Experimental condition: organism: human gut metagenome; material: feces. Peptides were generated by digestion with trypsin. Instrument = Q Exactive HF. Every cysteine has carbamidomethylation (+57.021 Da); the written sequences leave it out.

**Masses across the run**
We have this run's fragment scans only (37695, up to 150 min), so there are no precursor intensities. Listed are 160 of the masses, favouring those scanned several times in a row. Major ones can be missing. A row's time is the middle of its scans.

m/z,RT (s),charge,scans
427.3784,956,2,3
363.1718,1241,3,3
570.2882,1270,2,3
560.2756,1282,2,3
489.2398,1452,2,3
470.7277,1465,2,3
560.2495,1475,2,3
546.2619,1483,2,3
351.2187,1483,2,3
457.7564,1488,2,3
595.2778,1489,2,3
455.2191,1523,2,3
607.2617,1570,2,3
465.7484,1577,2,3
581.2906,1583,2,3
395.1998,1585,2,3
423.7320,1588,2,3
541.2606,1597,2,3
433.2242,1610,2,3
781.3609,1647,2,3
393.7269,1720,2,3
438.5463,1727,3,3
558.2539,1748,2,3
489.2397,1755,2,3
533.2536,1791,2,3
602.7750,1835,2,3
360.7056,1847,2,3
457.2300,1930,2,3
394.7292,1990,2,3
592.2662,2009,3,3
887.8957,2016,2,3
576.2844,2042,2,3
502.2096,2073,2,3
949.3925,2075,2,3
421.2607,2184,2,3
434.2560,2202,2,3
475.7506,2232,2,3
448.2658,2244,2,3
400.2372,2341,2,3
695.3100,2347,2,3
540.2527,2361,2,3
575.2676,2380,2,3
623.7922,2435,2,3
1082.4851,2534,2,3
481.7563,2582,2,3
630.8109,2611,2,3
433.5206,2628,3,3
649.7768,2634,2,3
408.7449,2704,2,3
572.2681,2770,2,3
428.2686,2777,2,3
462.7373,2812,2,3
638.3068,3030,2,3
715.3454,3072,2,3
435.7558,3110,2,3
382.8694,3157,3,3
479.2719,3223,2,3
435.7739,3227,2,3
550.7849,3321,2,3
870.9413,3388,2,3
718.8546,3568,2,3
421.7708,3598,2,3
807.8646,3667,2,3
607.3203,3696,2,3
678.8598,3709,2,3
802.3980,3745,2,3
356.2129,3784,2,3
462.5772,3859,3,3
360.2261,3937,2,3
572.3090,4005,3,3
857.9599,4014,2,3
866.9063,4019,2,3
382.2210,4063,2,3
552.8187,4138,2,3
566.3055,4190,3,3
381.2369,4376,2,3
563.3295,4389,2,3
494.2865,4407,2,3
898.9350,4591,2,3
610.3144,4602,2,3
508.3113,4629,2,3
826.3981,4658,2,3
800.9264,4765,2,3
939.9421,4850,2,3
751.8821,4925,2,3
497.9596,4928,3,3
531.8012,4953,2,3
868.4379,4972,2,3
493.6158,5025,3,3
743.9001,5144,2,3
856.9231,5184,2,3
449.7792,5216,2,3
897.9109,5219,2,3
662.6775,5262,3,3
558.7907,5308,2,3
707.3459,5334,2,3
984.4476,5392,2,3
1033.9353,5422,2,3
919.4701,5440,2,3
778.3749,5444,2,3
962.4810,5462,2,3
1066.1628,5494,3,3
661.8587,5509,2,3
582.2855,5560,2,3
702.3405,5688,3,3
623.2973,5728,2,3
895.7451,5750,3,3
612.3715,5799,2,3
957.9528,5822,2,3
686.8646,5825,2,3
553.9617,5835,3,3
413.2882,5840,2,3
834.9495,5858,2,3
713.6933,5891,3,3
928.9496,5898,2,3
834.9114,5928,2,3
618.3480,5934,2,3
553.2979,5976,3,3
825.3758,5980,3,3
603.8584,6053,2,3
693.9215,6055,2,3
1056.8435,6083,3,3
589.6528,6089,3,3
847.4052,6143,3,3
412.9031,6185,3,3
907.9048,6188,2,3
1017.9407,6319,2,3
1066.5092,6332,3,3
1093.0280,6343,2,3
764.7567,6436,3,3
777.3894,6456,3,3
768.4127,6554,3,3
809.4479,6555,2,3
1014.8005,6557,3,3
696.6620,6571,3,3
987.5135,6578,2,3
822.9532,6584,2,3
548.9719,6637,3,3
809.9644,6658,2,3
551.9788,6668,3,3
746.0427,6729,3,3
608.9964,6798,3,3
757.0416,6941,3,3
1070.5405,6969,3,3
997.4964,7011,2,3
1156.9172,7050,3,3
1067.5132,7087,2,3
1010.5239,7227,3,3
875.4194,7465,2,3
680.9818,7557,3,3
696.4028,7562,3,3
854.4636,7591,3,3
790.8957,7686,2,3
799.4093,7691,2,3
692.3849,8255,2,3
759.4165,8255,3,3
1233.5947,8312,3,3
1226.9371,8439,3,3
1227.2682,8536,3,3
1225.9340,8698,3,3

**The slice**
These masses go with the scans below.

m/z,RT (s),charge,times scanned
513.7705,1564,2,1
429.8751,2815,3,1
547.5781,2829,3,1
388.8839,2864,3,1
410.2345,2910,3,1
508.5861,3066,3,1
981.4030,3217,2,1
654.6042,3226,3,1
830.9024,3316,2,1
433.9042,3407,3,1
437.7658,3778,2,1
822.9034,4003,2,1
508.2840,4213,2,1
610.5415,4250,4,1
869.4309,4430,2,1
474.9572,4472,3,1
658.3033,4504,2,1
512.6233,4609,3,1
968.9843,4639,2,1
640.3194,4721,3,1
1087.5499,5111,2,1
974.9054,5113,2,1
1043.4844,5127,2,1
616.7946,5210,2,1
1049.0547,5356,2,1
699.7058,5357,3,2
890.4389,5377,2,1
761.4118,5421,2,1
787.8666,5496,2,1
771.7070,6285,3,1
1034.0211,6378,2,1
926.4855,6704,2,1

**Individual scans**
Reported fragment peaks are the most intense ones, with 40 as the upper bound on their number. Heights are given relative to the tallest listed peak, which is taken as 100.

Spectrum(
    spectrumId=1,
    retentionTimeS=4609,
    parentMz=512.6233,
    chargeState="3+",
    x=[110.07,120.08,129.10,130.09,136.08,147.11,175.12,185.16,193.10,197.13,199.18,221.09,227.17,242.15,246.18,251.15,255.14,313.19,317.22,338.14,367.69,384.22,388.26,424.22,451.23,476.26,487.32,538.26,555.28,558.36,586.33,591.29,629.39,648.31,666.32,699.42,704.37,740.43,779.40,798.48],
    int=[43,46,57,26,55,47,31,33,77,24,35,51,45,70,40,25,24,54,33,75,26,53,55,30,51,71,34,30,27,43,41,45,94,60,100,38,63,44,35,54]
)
Marked peaks: 147.11 = y1 | 246.18 = y2 | 317.22 = y3 | 388.26 = y4 | 487.32 = y5 | 558.36 = y6 | 629.39 = y7 | 338.14 = b3 | 451.23 = b4 | 538.26 = b5 | 666.32 = b6 | 779.40 = b7 | 129.10 = y1-18 | 130.09 = y1-17 | 740.43 = y8-17 | 648.31 = b6-18 | 242.15 = int(QI) | 251.15 = int(HL) | 313.19 = int(IQA) | 384.22 = int(IQAA) | 110.07 = Imm-H
Matches:
* AEHLSQIQAAVAAVK, very high

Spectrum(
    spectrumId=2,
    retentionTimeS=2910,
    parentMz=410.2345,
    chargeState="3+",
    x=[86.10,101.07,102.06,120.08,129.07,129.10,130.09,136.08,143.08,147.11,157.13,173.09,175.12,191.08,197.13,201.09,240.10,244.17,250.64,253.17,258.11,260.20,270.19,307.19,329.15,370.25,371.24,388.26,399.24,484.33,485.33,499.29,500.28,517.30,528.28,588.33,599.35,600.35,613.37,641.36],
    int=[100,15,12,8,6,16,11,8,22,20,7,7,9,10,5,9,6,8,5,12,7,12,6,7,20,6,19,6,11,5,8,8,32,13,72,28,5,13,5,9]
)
Marked peaks: 147.11 = y1 | 260.20 = y2 | 388.26 = y3 | 517.30 = y4 | 588.33 = y5 | 270.19 = b2 | 399.24 = b3 | 528.28 = b4 | 641.36 = b5 | 129.10 = y1-18 | 130.09 = y1-17 | 370.25 = y3-18 | 499.29 = y4-18 | 253.17 = b2-17 | 500.28 = a4 | 613.37 = a5 | 173.09 = int(AE-28) | 201.09 = int(AE) | 240.10 = int(EQ-18) | 258.11 = int(EQ) | 329.15 = int(AEQ) | 86.10 = Imm-L/I | 101.07 = Imm-Q | 102.06 = Imm-E
Matches:
* LREEIAEQIK, very high

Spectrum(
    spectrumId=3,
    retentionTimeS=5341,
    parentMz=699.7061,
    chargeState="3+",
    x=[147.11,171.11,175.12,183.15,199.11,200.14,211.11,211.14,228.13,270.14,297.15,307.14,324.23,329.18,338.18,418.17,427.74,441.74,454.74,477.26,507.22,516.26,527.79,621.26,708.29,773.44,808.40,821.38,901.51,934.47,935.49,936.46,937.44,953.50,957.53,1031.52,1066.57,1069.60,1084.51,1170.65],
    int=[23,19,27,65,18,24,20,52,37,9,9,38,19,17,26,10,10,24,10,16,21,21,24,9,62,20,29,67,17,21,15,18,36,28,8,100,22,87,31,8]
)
Marked peaks: 147.11 = y1 | 307.14 = y2 | 507.22 = y4 | 621.26 = y5 | 708.29 = y6 | 821.38 = y7 | 934.47 = y8 | 1031.52 = y9 | 516.26 = y9(2+) | 199.11 = b2 | 441.74 = b8(2+) | 953.50 = b9 | 477.26 = b9(2+) | 1066.57 = b10 | 418.17 = y3-18 | 935.49 = b9-18 | 936.46 = b9-17 | 171.11 = a2 | 183.15 = int(LP-28) | 211.14 = int(LP) | 324.23 = int(LPL)
Matches:
* TPDKLQQAALPLLSNAECK, very high

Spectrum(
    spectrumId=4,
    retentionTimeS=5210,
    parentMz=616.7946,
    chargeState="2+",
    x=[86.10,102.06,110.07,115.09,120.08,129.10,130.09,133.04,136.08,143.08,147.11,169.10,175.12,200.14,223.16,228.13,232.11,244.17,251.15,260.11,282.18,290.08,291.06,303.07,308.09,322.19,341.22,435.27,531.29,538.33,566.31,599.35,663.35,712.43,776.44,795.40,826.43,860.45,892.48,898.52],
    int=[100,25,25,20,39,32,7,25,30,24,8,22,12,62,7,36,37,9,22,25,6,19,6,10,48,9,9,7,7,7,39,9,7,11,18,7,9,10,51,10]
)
Marked peaks: 308.09 = y2 | 251.15 = b2 | 322.19 = b3 | 435.27 = b4 | 566.31 = b5 | 826.43 = b7 | 290.08 = y2-18 | 223.16 = a2 | 86.10 = Imm-L/I | 102.06 = Imm-E | 110.07 = Imm-H | 133.04 = Imm-C(cam) | 136.08 = Imm-Y
Matches:
* HLALMPYVCE, very high

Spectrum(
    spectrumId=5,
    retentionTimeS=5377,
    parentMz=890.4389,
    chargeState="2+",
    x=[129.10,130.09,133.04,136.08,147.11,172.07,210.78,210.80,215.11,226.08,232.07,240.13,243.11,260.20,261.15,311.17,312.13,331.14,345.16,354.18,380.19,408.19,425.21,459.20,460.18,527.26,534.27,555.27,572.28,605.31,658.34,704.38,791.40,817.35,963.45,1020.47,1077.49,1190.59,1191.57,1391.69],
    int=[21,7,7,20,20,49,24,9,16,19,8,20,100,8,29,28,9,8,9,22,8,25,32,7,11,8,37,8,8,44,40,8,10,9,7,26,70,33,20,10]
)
Marked peaks: 147.11 = y1 | 261.15 = y2 | 534.27 = y4 | 605.31 = y5 | 704.38 = y6 | 791.40 = y7 | 963.45 = y9 | 1020.47 = y10 | 1077.49 = y11 | 1190.59 = y12 | 172.07 = b2 | 243.11 = b3 | 129.10 = y1-18 | 130.09 = y1-17 | 226.08 = b3-17 | 459.20 = b5-18 | 460.18 = b5-17 | 572.28 = b6-18 | 215.11 = a3 | 232.07 = int(AC) | 331.14 = int(VAC) | 345.16 = int(ACI) | 133.04 = Imm-C(cam)
Matches:
* NGAFSLIGGGDSVACINK, very high

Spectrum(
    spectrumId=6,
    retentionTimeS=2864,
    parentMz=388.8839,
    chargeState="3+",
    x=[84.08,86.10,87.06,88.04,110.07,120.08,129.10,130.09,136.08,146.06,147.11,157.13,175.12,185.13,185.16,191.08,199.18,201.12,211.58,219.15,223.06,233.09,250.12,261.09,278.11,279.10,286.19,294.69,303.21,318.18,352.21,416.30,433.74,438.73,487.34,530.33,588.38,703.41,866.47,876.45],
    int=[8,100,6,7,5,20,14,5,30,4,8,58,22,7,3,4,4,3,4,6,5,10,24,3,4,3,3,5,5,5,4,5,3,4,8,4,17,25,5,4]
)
Marked peaks: 175.12 = y1 | 303.21 = y2 | 416.30 = y3 | 487.34 = y4 | 588.38 = y5 | 294.69 = y5(2+) | 703.41 = y6 | 352.21 = y6(2+) | 866.47 = y7 | 433.74 = y7(2+) | 185.13 = b2 | 286.19 = y2-17 | 157.13 = a2 | 250.12 = int(NY-28) | 278.11 = int(NY) | 279.10 = int(YD) | 84.08 = Imm-K-17 | 86.10 = Imm-L/I | 87.06 = Imm-N | 88.04 = Imm-D | 136.08 = Imm-Y
Matches:
* AINYDTALKR, very high

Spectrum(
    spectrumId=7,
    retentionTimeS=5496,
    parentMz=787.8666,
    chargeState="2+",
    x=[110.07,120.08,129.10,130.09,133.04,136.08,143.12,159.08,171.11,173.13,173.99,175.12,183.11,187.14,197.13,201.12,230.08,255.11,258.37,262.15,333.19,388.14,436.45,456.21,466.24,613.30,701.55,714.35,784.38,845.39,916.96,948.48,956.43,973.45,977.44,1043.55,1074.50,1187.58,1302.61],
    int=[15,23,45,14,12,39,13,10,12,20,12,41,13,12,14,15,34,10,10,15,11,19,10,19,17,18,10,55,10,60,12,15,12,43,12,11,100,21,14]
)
Marked peaks: 175.12 = y1 | 262.15 = y2 | 466.24 = y4 | 613.30 = y5 | 714.35 = y6 | 845.39 = y7 | 973.45 = y8 | 1074.50 = y9 | 1187.58 = y10 | 1302.61 = y11 | 159.08 = b2 | 388.14 = b4 | 956.43 = y8-17 | 255.11 = b3-18 | 230.08 = int(ND) | 120.08 = Imm-F
Matches:
* GTNDLTQMTFGFSR, very high

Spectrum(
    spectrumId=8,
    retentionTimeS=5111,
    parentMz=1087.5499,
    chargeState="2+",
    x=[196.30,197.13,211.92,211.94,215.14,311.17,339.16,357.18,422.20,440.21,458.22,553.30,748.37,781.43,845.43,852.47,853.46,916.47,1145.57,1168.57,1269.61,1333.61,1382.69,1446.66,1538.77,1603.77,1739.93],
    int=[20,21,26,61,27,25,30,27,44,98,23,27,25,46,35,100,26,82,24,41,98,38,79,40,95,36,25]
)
Marked peaks: 748.37 = y7 | 845.43 = y8 | 916.47 = y9 | 1333.61 = y14 | 357.18 = b3 | 458.22 = b4 | 781.43 = y8-64 | 852.47 = y9-64 | 1168.57 = y13-64 | 1269.61 = y14-64 | 1382.69 = y15-64 | 339.16 = b3-18 | 440.21 = b4-18 | 553.30 = b5-18 | 215.14 = a2
Matches:
* EINTIGVLTSGGDAPGM[Oxidation]NAAIR as its M+1 isotope, moderate
* EINTIGVLTSGGDAP[Oxidation]GMNAAIR as its M+1 isotope, very low
Positional isomers that this scan does not fully resolve.

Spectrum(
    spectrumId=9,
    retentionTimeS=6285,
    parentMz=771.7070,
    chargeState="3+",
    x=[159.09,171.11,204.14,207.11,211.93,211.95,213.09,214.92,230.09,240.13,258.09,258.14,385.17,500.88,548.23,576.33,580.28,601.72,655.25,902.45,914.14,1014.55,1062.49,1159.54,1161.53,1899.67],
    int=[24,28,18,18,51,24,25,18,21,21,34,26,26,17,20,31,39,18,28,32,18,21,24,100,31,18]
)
Marked peaks: 576.33 = y6 | 902.45 = y8 | 1062.49 = y9 | 1159.54 = y10 | 580.28 = y10(2+) | 171.11 = b2 | 258.14 = b3 | 240.13 = b3-18 | 213.09 = int(PD) | 230.09 = int(PC-28) | 258.09 = int(PC) | 385.17 = int(PDTA) | 655.25 = int(PCYYA)
Matches:
* AVSFPDTAYSLPCYYAVTGTK as its M+2 isotope, high

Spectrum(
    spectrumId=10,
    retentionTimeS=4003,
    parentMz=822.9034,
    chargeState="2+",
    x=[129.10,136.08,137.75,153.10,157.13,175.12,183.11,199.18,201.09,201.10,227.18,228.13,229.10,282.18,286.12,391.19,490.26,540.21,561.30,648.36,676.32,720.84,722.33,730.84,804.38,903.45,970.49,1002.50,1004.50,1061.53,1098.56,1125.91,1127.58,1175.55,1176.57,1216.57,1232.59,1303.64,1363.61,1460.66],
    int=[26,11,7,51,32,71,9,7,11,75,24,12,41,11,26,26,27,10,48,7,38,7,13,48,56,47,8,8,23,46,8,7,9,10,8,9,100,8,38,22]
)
Marked peaks: 175.12 = y1 | 391.19 = y3 | 490.26 = y4 | 561.30 = y5 | 676.32 = y6 | 804.38 = y7 | 903.45 = y8 | 1004.50 = y9 | 1061.53 = y10 | 1175.55 = y11 | 1232.59 = y12 | 1363.61 = y13 | 1460.66 = y14 | 730.84 = y14(2+) | 282.18 = b3 | 722.33 = y14-17(2+) | 157.13 = a2 | 201.10 = int(PM-28) | 228.13 = int(VQ) | 229.10 = int(PM) | 286.12 = int(PMG)
Matches:
* ALPMGNGTVQDAVTDR, very high

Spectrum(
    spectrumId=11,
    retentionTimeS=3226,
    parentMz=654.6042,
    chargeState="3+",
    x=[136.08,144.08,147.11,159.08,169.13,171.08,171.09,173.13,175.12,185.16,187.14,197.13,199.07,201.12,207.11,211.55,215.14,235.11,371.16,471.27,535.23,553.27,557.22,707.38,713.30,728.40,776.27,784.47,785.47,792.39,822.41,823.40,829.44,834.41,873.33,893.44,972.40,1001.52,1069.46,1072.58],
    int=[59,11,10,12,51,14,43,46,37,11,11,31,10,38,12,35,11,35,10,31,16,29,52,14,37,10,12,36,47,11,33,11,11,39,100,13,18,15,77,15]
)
Marked peaks: 175.12 = y1 | 553.27 = y5 | 713.30 = y6 | 873.33 = y7 | 972.40 = y8 | 1069.46 = y9 | 535.23 = y9(2+) | 776.27 = b7-18 | 136.08 = Imm-Y
Matches:
* ATCECTAVPVCCGSAYR, high

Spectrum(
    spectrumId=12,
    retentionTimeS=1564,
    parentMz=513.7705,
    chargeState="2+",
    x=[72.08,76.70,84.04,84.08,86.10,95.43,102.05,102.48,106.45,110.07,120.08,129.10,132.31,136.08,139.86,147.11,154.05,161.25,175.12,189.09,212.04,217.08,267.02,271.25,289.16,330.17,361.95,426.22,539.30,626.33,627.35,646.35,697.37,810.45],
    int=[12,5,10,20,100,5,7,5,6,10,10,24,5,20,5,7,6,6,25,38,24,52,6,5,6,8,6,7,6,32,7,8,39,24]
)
Marked peaks: nothing assigned
Matches: none found

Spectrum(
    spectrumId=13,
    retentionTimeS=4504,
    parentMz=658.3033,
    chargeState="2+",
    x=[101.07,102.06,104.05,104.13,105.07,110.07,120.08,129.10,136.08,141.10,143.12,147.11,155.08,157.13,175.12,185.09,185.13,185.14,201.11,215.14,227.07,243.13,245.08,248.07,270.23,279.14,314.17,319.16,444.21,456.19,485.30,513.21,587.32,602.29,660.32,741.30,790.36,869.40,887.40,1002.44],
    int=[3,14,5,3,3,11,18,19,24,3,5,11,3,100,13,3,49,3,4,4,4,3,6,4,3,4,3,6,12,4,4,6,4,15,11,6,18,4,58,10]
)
Marked peaks: 147.11 = y1 | 319.16 = y3 | 602.29 = y5 | 790.36 = y7 | 887.40 = y8 | 444.21 = y8(2+) | 1002.44 = y9 | 185.13 = b2 | 314.17 = b3 | 129.10 = y1-18 | 869.40 = y8-18 | 157.13 = a2 | 155.08 = int(GP) | 215.14 = int(LE-28) | 227.07 = int(ED-18) | 243.13 = int(LE) | 245.08 = int(ED) | 456.19 = int(PWGD) | 102.06 = Imm-E | 104.05 = Imm-M
Matches:
* ALEDPMGPWGDK, very high

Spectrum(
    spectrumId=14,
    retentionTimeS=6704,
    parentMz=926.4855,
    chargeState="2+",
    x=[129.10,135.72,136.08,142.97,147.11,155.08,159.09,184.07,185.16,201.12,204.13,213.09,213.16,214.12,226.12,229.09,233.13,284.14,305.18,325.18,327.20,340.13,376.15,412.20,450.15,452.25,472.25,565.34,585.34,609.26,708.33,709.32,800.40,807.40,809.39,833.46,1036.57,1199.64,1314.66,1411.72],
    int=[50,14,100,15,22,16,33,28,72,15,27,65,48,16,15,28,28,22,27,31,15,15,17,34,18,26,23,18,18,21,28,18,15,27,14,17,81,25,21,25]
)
Marked peaks: nothing assigned
Matches: none found

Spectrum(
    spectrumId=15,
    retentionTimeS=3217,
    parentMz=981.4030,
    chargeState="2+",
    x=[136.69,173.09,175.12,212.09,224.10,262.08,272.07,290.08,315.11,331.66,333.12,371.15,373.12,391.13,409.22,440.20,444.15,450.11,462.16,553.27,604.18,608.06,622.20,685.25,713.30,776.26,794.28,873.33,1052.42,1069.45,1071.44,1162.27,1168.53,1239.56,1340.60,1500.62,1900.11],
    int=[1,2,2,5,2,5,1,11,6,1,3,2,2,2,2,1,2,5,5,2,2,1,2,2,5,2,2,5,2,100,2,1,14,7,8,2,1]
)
Same neutral mass as scan 11, at another charge and at about the same time. Shared peaks include that scan's y1, y5, y6, y7 and y9.
Marked peaks: 175.12 = y1 | 409.22 = y3 | 553.27 = y5 | 713.30 = y6 | 873.33 = y7 | 1069.45 = y9 | 1168.53 = y10 | 1239.56 = y11 | 1340.60 = y12 | 1500.62 = y13 | 173.09 = b2 | 333.12 = b3 | 462.16 = b4 | 622.20 = b5 | 794.28 = b7 | 1052.42 = y9-17 | 315.11 = b3-18 | 444.15 = b4-18 | 604.18 = b5-18 | 776.26 = b7-18 | 1071.44 = b10-18 | 262.08 = int(TC) | 272.07 = int(CE-18) | 290.08 = int(CE) | 373.12 = int(TCE-18) | 391.13 = int(TCE) | 450.11 = int(CEC)
Matches:
* ATCECTAVPVCCGSAYR, very high

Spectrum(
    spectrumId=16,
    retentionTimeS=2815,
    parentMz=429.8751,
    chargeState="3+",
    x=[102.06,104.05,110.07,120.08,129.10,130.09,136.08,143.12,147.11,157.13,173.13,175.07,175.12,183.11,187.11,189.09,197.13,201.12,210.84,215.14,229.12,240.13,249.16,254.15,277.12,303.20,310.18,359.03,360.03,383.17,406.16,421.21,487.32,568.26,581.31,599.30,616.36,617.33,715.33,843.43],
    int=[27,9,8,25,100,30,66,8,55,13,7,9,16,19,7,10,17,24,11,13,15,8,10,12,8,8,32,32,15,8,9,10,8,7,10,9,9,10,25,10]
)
Marked peaks: 147.11 = y1 | 310.18 = y2 | 568.26 = y4 | 715.33 = y5 | 843.43 = y6 | 229.12 = b2 | 129.10 = y1-18 | 130.09 = y1-17 | 421.21 = y3-18 | 201.12 = a2 | 277.12 = int(FE) | 406.16 = int(FEE) | 102.06 = Imm-E | 120.08 = Imm-F | 136.08 = Imm-Y
Matches:
* LDSEKFEEYK, very high

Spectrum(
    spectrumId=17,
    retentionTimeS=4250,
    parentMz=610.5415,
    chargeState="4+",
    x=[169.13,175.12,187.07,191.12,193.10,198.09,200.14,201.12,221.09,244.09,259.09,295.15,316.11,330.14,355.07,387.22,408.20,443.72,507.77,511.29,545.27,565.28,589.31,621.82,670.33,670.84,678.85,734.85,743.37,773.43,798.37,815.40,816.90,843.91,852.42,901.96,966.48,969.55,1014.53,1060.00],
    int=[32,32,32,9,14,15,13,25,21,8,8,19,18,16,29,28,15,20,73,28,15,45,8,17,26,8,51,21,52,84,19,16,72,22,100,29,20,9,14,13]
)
Marked peaks: 175.12 = y1 | 589.31 = y4 | 295.15 = y4(2+) | 815.40 = y6 | 408.20 = y6(2+) | 443.72 = y7(2+) | 1014.53 = y8 | 507.77 = y8(2+) | 565.28 = y9(2+) | 621.82 = y10(2+) | 678.85 = y11(2+) | 743.37 = y12(2+) | 816.90 = y13(2+) | 852.42 = y14(2+) | 901.96 = y15(2+) | 966.48 = y16(2+) | 221.09 = b2 | 798.37 = y6-17 | 670.33 = y11-17(2+) | 734.85 = y12-17(2+) | 843.91 = y14-17(2+) | 193.10 = a2 | 187.07 = int(GE) | 200.14 = int(KA) | 244.09 = int(EN) | 259.09 = int(EE) | 316.11 = int(GEE)
Matches:
* YGTGEEVAFENIDKAPEERER, very high

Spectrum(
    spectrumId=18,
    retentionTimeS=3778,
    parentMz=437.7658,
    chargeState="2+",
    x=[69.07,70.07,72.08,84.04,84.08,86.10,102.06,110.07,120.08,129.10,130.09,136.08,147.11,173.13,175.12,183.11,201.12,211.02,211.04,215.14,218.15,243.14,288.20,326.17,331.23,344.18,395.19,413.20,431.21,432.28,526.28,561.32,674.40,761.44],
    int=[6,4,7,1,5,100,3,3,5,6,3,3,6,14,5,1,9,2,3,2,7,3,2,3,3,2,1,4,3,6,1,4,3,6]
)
Marked peaks: 147.11 = y1 | 218.15 = y2 | 331.23 = y3 | 432.28 = y4 | 561.32 = y5 | 674.40 = y6 | 201.12 = b2 | 129.10 = y1-18 | 130.09 = y1-17 | 183.11 = b2-18 | 526.28 = b5-18 | 173.13 = a2 | 215.14 = int(TI) | 326.17 = int(LET-18) | 344.18 = int(LET) | 72.08 = Imm-V | 84.04 = Imm-E-18 | 84.08 = Imm-K-17 | 86.10 = Imm-L/I | 102.06 = Imm-E
Matches:
* TVLETIAK, high

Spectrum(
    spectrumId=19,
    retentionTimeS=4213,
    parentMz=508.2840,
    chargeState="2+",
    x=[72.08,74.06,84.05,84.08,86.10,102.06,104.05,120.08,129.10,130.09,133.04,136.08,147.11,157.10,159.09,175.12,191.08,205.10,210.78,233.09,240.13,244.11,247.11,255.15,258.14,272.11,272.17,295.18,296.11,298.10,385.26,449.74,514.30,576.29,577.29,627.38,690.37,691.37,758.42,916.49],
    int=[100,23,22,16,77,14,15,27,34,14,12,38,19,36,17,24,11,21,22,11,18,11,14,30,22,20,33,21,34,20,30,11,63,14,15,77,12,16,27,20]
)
Marked peaks: 175.12 = y1 | 272.17 = y2 | 385.26 = y3 | 514.30 = y4 | 627.38 = y5 | 758.42 = y6 | 916.49 = y8 | 157.10 = b2 | 258.14 = b3 | 255.15 = y2-17 | 449.74 = y8-18(2+) | 240.13 = b3-18 | 129.10 = a2 | 205.10 = int(TM-28) | 233.09 = int(TM) | 72.08 = Imm-V | 74.06 = Imm-T | 84.05 = Imm-E-18 | 86.10 = Imm-L/I | 102.06 = Imm-E | 104.05 = Imm-M
Matches:
* VGTMIEIPR, very high

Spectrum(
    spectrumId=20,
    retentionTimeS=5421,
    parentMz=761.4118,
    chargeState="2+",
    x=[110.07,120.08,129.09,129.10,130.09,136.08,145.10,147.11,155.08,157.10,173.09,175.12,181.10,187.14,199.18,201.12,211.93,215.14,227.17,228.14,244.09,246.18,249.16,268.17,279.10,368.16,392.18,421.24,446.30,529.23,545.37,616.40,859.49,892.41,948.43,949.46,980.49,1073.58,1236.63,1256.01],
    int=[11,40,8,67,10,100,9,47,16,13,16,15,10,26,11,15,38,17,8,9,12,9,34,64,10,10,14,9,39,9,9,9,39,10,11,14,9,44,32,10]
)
Marked peaks: 147.11 = y1 | 246.18 = y2 | 446.30 = y4 | 545.37 = y5 | 616.40 = y6 | 859.49 = y8 | 1073.58 = y10 | 1236.63 = y11 | 173.09 = b2 | 129.10 = y1-18 | 130.09 = y1-17 | 421.24 = y8-18(2+) | 155.08 = b2-18 | 268.17 = b3-18 | 145.10 = a2 | 187.14 = int(TL-28) | 201.12 = int(SI) | 215.14 = int(TL) | 244.09 = int(NE) | 279.10 = int(YD) | 392.18 = int(LYD) | 136.08 = Imm-Y
Matches:
* ATLYDVNEAVSIVK, very high

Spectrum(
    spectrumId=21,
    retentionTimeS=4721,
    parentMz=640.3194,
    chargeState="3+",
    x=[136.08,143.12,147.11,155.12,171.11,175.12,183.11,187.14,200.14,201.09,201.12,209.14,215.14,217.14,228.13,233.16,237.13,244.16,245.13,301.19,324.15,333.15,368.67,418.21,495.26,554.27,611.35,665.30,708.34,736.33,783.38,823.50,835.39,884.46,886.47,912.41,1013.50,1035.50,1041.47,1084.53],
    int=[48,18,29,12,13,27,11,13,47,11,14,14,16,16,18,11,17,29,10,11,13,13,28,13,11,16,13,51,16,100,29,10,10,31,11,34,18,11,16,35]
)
Marked peaks: 147.11 = y1 | 244.16 = y2 | 495.26 = y4 | 884.46 = y7 | 1013.50 = y8 | 1084.53 = y9 | 237.13 = b2 | 665.30 = b6 | 333.15 = b6(2+) | 736.33 = b7 | 368.67 = b7(2+) | 835.39 = b8 | 418.21 = b8(2+) | 1035.50 = b10 | 324.15 = b6-18(2+) | 209.14 = a2 | 708.34 = a7 | 143.12 = int(AV-28) | 171.11 = int(AV) | 201.09 = int(AE)
Matches:
* HVENGQAVAEFLENHPK, very high

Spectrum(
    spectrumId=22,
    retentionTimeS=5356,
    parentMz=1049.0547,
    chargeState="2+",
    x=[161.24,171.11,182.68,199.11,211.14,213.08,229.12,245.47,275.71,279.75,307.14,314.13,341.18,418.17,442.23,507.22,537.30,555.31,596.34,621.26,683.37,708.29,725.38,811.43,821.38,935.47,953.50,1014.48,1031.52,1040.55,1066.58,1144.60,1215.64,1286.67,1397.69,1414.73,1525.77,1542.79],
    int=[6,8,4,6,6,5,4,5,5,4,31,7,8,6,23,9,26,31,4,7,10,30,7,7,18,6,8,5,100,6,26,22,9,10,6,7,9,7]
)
Same neutral mass as scan 3, in a different charge state and at about the same time. The peaks in common include scan 3's b9, b10, y2, y4, y5, y6, y7 and y9.
Marked peaks: 307.14 = y2 | 507.22 = y4 | 621.26 = y5 | 708.29 = y6 | 821.38 = y7 | 1031.52 = y9 | 1144.60 = y10 | 1215.64 = y11 | 1286.67 = y12 | 1414.73 = y13 | 1542.79 = y14 | 199.11 = b2 | 314.13 = b3 | 442.23 = b4 | 555.31 = b5 | 683.37 = b6 | 811.43 = b7 | 953.50 = b9 | 1066.58 = b10 | 418.17 = y3-18 | 1014.48 = y9-17 | 1397.69 = y13-17 | 1525.77 = y14-17 | 537.30 = b5-18 | 171.11 = a2 | 211.14 = int(LP) | 213.08 = int(PD) | 341.18 = int(PDK) | 596.34 = int(PLLSNA)
Matches:
* TPDKLQQAALPLLSNAECK, very high

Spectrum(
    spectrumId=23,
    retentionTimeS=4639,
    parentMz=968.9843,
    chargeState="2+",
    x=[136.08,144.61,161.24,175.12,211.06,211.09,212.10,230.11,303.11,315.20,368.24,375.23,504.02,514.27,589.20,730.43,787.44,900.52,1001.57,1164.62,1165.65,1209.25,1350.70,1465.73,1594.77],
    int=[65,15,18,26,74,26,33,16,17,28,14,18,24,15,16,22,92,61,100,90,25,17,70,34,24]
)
Marked peaks: 175.12 = y1 | 375.23 = y3 | 730.43 = y7 | 787.44 = y8 | 900.52 = y9 | 1001.57 = y10 | 1164.62 = y11 | 1350.70 = y13 | 1465.73 = y14 | 1594.77 = y15 | 230.11 = b3 | 212.10 = b3-18 | 136.08 = Imm-Y
Matches:
* ATGLEDGEYTLGGQAVTVR, very high

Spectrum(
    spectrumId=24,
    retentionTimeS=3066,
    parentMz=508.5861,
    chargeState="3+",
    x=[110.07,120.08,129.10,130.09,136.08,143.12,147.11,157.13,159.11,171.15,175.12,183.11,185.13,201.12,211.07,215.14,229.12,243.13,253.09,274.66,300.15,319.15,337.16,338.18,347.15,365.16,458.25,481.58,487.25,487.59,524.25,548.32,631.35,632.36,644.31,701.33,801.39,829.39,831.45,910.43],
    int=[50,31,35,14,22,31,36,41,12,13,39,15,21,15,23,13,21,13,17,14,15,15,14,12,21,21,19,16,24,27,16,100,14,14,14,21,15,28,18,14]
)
Marked peaks: 175.12 = y1 | 338.18 = y2 | 548.32 = y4 | 274.66 = y4(2+) | 458.25 = b4 | 644.31 = b6 | 701.33 = b7 | 829.39 = b8 | 631.35 = y5-64 | 801.39 = a8 | 487.25 = p-64(3+) | 120.08 = Imm-F | 136.08 = Imm-Y | 487.59 = p-64(3+) 13C
Matches:
* RPGFEGGQM[Oxidation]PLYR, very high

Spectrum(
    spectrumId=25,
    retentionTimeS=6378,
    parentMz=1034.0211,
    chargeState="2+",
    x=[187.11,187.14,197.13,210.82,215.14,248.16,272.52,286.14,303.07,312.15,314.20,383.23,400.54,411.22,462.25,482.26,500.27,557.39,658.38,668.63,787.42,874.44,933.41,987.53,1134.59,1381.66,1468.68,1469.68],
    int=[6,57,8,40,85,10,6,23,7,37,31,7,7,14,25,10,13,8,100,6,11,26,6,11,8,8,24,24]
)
Marked peaks: nothing assigned
Matches: no reliable match

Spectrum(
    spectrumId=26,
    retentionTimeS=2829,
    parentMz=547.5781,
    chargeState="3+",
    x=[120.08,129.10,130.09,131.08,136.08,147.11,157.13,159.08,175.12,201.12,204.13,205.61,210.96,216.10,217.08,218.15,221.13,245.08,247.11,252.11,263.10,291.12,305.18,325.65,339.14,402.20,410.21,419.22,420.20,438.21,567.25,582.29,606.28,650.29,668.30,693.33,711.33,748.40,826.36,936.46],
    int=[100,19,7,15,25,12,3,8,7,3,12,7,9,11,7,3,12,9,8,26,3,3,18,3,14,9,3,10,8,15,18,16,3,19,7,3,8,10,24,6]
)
Marked peaks: 147.11 = y1 | 204.13 = y2 | 305.18 = y3 | 419.22 = y4 | 582.29 = y5 | 711.33 = y6 | 826.36 = y7 | 252.11 = b2 | 339.14 = b3 | 438.21 = b4 | 567.25 = b5 | 668.30 = b6 | 129.10 = y1-18 | 130.09 = y1-17 | 402.20 = y4-17 | 693.33 = y6-18 | 420.20 = b4-18 | 650.29 = b6-18 | 325.65 = b6-18(2+) | 410.21 = a4 | 131.08 = int(TG-28) | 159.08 = int(TG) | 216.10 = int(NT) | 217.08 = int(DE-28) | 245.08 = int(DE) | 263.10 = int(FD) | 120.08 = Imm-F | 136.08 = Imm-Y
Matches:
* HNSVETFDEYNTGK, very high

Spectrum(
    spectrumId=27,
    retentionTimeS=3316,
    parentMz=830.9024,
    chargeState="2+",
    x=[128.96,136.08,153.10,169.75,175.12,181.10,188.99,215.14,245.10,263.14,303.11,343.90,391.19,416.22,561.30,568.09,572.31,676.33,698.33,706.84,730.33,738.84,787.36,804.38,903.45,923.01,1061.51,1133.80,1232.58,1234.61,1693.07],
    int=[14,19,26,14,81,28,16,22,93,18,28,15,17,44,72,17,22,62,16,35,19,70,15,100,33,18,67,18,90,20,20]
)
Compared with scan 10, the neutral mass is about 16.00 Da heavier. The peaks in common include scan 10's y1, y3, y5, y6, y7, y8, y10 and y12. Moved by the same mass, divided by the ion's charge: scan 10's y14(2+) to 738.84.
Marked peaks: 175.12 = y1 | 391.19 = y3 | 561.30 = y5 | 676.33 = y6 | 804.38 = y7 | 903.45 = y8 | 1061.51 = y10 | 1232.58 = y12 | 738.84 = y14(2+) | 787.36 = y7-17 | 706.84 = y14-64(2+) | 730.33 = y14-17(2+) | 245.10 = int(PM[Oxidation])
Matches:
* ALPM[Oxidation]GNGTVQDAVTDR, very high

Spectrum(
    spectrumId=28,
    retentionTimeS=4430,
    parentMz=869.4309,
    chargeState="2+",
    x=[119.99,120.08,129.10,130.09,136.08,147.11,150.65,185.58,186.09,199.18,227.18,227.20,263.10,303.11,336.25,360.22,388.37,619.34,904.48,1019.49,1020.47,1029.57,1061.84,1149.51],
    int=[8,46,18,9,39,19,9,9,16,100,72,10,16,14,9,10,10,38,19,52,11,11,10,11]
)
Marked peaks: nothing assigned
Matches: none found

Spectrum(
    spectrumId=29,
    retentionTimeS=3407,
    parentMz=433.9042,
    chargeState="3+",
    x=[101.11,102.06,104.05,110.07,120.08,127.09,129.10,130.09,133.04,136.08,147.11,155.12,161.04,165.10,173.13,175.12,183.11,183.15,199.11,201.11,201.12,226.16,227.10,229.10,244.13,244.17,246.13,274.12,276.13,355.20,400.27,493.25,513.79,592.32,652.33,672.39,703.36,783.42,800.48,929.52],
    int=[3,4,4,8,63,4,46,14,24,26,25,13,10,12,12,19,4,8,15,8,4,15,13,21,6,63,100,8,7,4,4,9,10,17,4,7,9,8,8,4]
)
Marked peaks: 147.11 = y1 | 244.17 = y2 | 672.39 = y6 | 800.48 = y7 | 929.52 = y8 | 513.79 = y9(2+) | 274.12 = b2 | 129.10 = y1-18 | 130.09 = y1-17 | 226.16 = y2-18 | 133.04 = a1 | 246.13 = a2 | 173.13 = int(SL-28) | 183.11 = int(SL-18) | 199.11 = int(PE-28) | 201.12 = int(SL) | 227.10 = int(PE) | 355.20 = int(PEK) | 101.11 = Imm-K | 102.06 = Imm-E
Matches:
* CLPEKDSLLPK, very high

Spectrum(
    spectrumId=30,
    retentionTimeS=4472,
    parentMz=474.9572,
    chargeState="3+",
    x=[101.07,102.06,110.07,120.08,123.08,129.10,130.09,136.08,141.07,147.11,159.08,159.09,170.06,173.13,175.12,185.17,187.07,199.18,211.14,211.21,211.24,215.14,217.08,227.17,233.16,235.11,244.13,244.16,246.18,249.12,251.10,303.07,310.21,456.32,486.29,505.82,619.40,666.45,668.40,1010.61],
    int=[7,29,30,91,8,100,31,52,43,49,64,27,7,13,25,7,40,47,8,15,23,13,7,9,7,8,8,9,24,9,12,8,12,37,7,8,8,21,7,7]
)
Marked peaks: 147.11 = y1 | 246.18 = y2 | 456.32 = y4 | 666.45 = y6 | 505.82 = y9(2+) | 187.07 = b2 | 129.10 = y1-18 | 130.09 = y1-17 | 159.08 = a2 | 310.21 = int(PIV) | 102.06 = Imm-E
Matches:
* GELITDKPIPIVK, very high

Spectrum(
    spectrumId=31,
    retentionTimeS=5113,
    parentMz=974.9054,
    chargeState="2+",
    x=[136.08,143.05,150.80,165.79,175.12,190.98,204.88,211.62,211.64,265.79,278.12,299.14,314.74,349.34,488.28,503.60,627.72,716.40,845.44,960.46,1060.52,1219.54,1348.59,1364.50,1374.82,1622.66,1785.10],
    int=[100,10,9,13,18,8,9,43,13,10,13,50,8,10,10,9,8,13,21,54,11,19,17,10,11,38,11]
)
Marked peaks: 175.12 = y1 | 488.28 = y4 | 716.40 = y6 | 845.44 = y7 | 960.46 = y8 | 1219.54 = y10 | 1348.59 = y11 | 1622.66 = y14 | 299.14 = a2 | 136.08 = Imm-Y
Matches:
* YYGGCECVDEVEELAR, very high

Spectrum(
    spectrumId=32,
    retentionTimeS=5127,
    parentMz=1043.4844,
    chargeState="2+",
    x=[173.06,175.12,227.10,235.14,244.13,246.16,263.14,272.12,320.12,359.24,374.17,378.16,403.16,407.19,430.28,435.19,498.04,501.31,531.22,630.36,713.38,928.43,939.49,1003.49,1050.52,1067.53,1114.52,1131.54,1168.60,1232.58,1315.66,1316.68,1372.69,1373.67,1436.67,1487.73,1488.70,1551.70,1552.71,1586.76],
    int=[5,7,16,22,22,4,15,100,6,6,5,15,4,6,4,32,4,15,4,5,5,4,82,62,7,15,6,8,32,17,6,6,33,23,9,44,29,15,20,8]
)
Marked peaks: nothing assigned
Matches: not identified

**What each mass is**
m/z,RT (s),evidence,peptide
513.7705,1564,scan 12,unknown
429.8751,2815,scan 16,LDSEKFEEYK
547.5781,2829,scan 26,HNSVETFDEYNTGK
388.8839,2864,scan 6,AINYDTALKR
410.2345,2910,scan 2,LREEIAEQIK
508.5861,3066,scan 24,RPGFEGGQM[Oxidation]PLYR
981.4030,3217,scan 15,ATCECTAVPVCCGSAYR
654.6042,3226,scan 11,ATCECTAVPVCCGSAYR
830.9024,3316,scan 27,ALPM[Oxidation]GNGTVQDAVTDR
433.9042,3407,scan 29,CLPEKDSLLPK
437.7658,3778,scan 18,TVLETIAK
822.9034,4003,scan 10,ALPMGNGTVQDAVTDR
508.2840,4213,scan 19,VGTMIEIPR
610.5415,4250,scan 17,YGTGEEVAFENIDKAPEERER
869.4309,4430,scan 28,unknown
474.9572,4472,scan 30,GELITDKPIPIVK
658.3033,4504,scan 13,ALEDPMGPWGDK
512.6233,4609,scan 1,AEHLSQIQAAVAAVK
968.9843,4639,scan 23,ATGLEDGEYTLGGQAVTVR
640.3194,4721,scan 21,HVENGQAVAEFLENHPK
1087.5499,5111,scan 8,EINTIGVLTSGGDAPGM[Oxidation]NAAIR as its M+1 isotope (site uncertain)
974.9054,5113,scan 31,YYGGCECVDEVEELAR
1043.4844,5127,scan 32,unknown
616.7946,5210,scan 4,HLALMPYVCE
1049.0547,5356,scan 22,TPDKLQQAALPLLSNAECK
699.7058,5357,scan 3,TPDKLQQAALPLLSNAECK
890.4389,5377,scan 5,NGAFSLIGGGDSVACINK
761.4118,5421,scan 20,ATLYDVNEAVSIVK
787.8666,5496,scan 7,GTNDLTQMTFGFSR
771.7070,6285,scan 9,AVSFPDTAYSLPCYYAVTGTK as its M+2 isotope
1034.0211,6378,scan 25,unknown
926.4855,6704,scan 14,unknown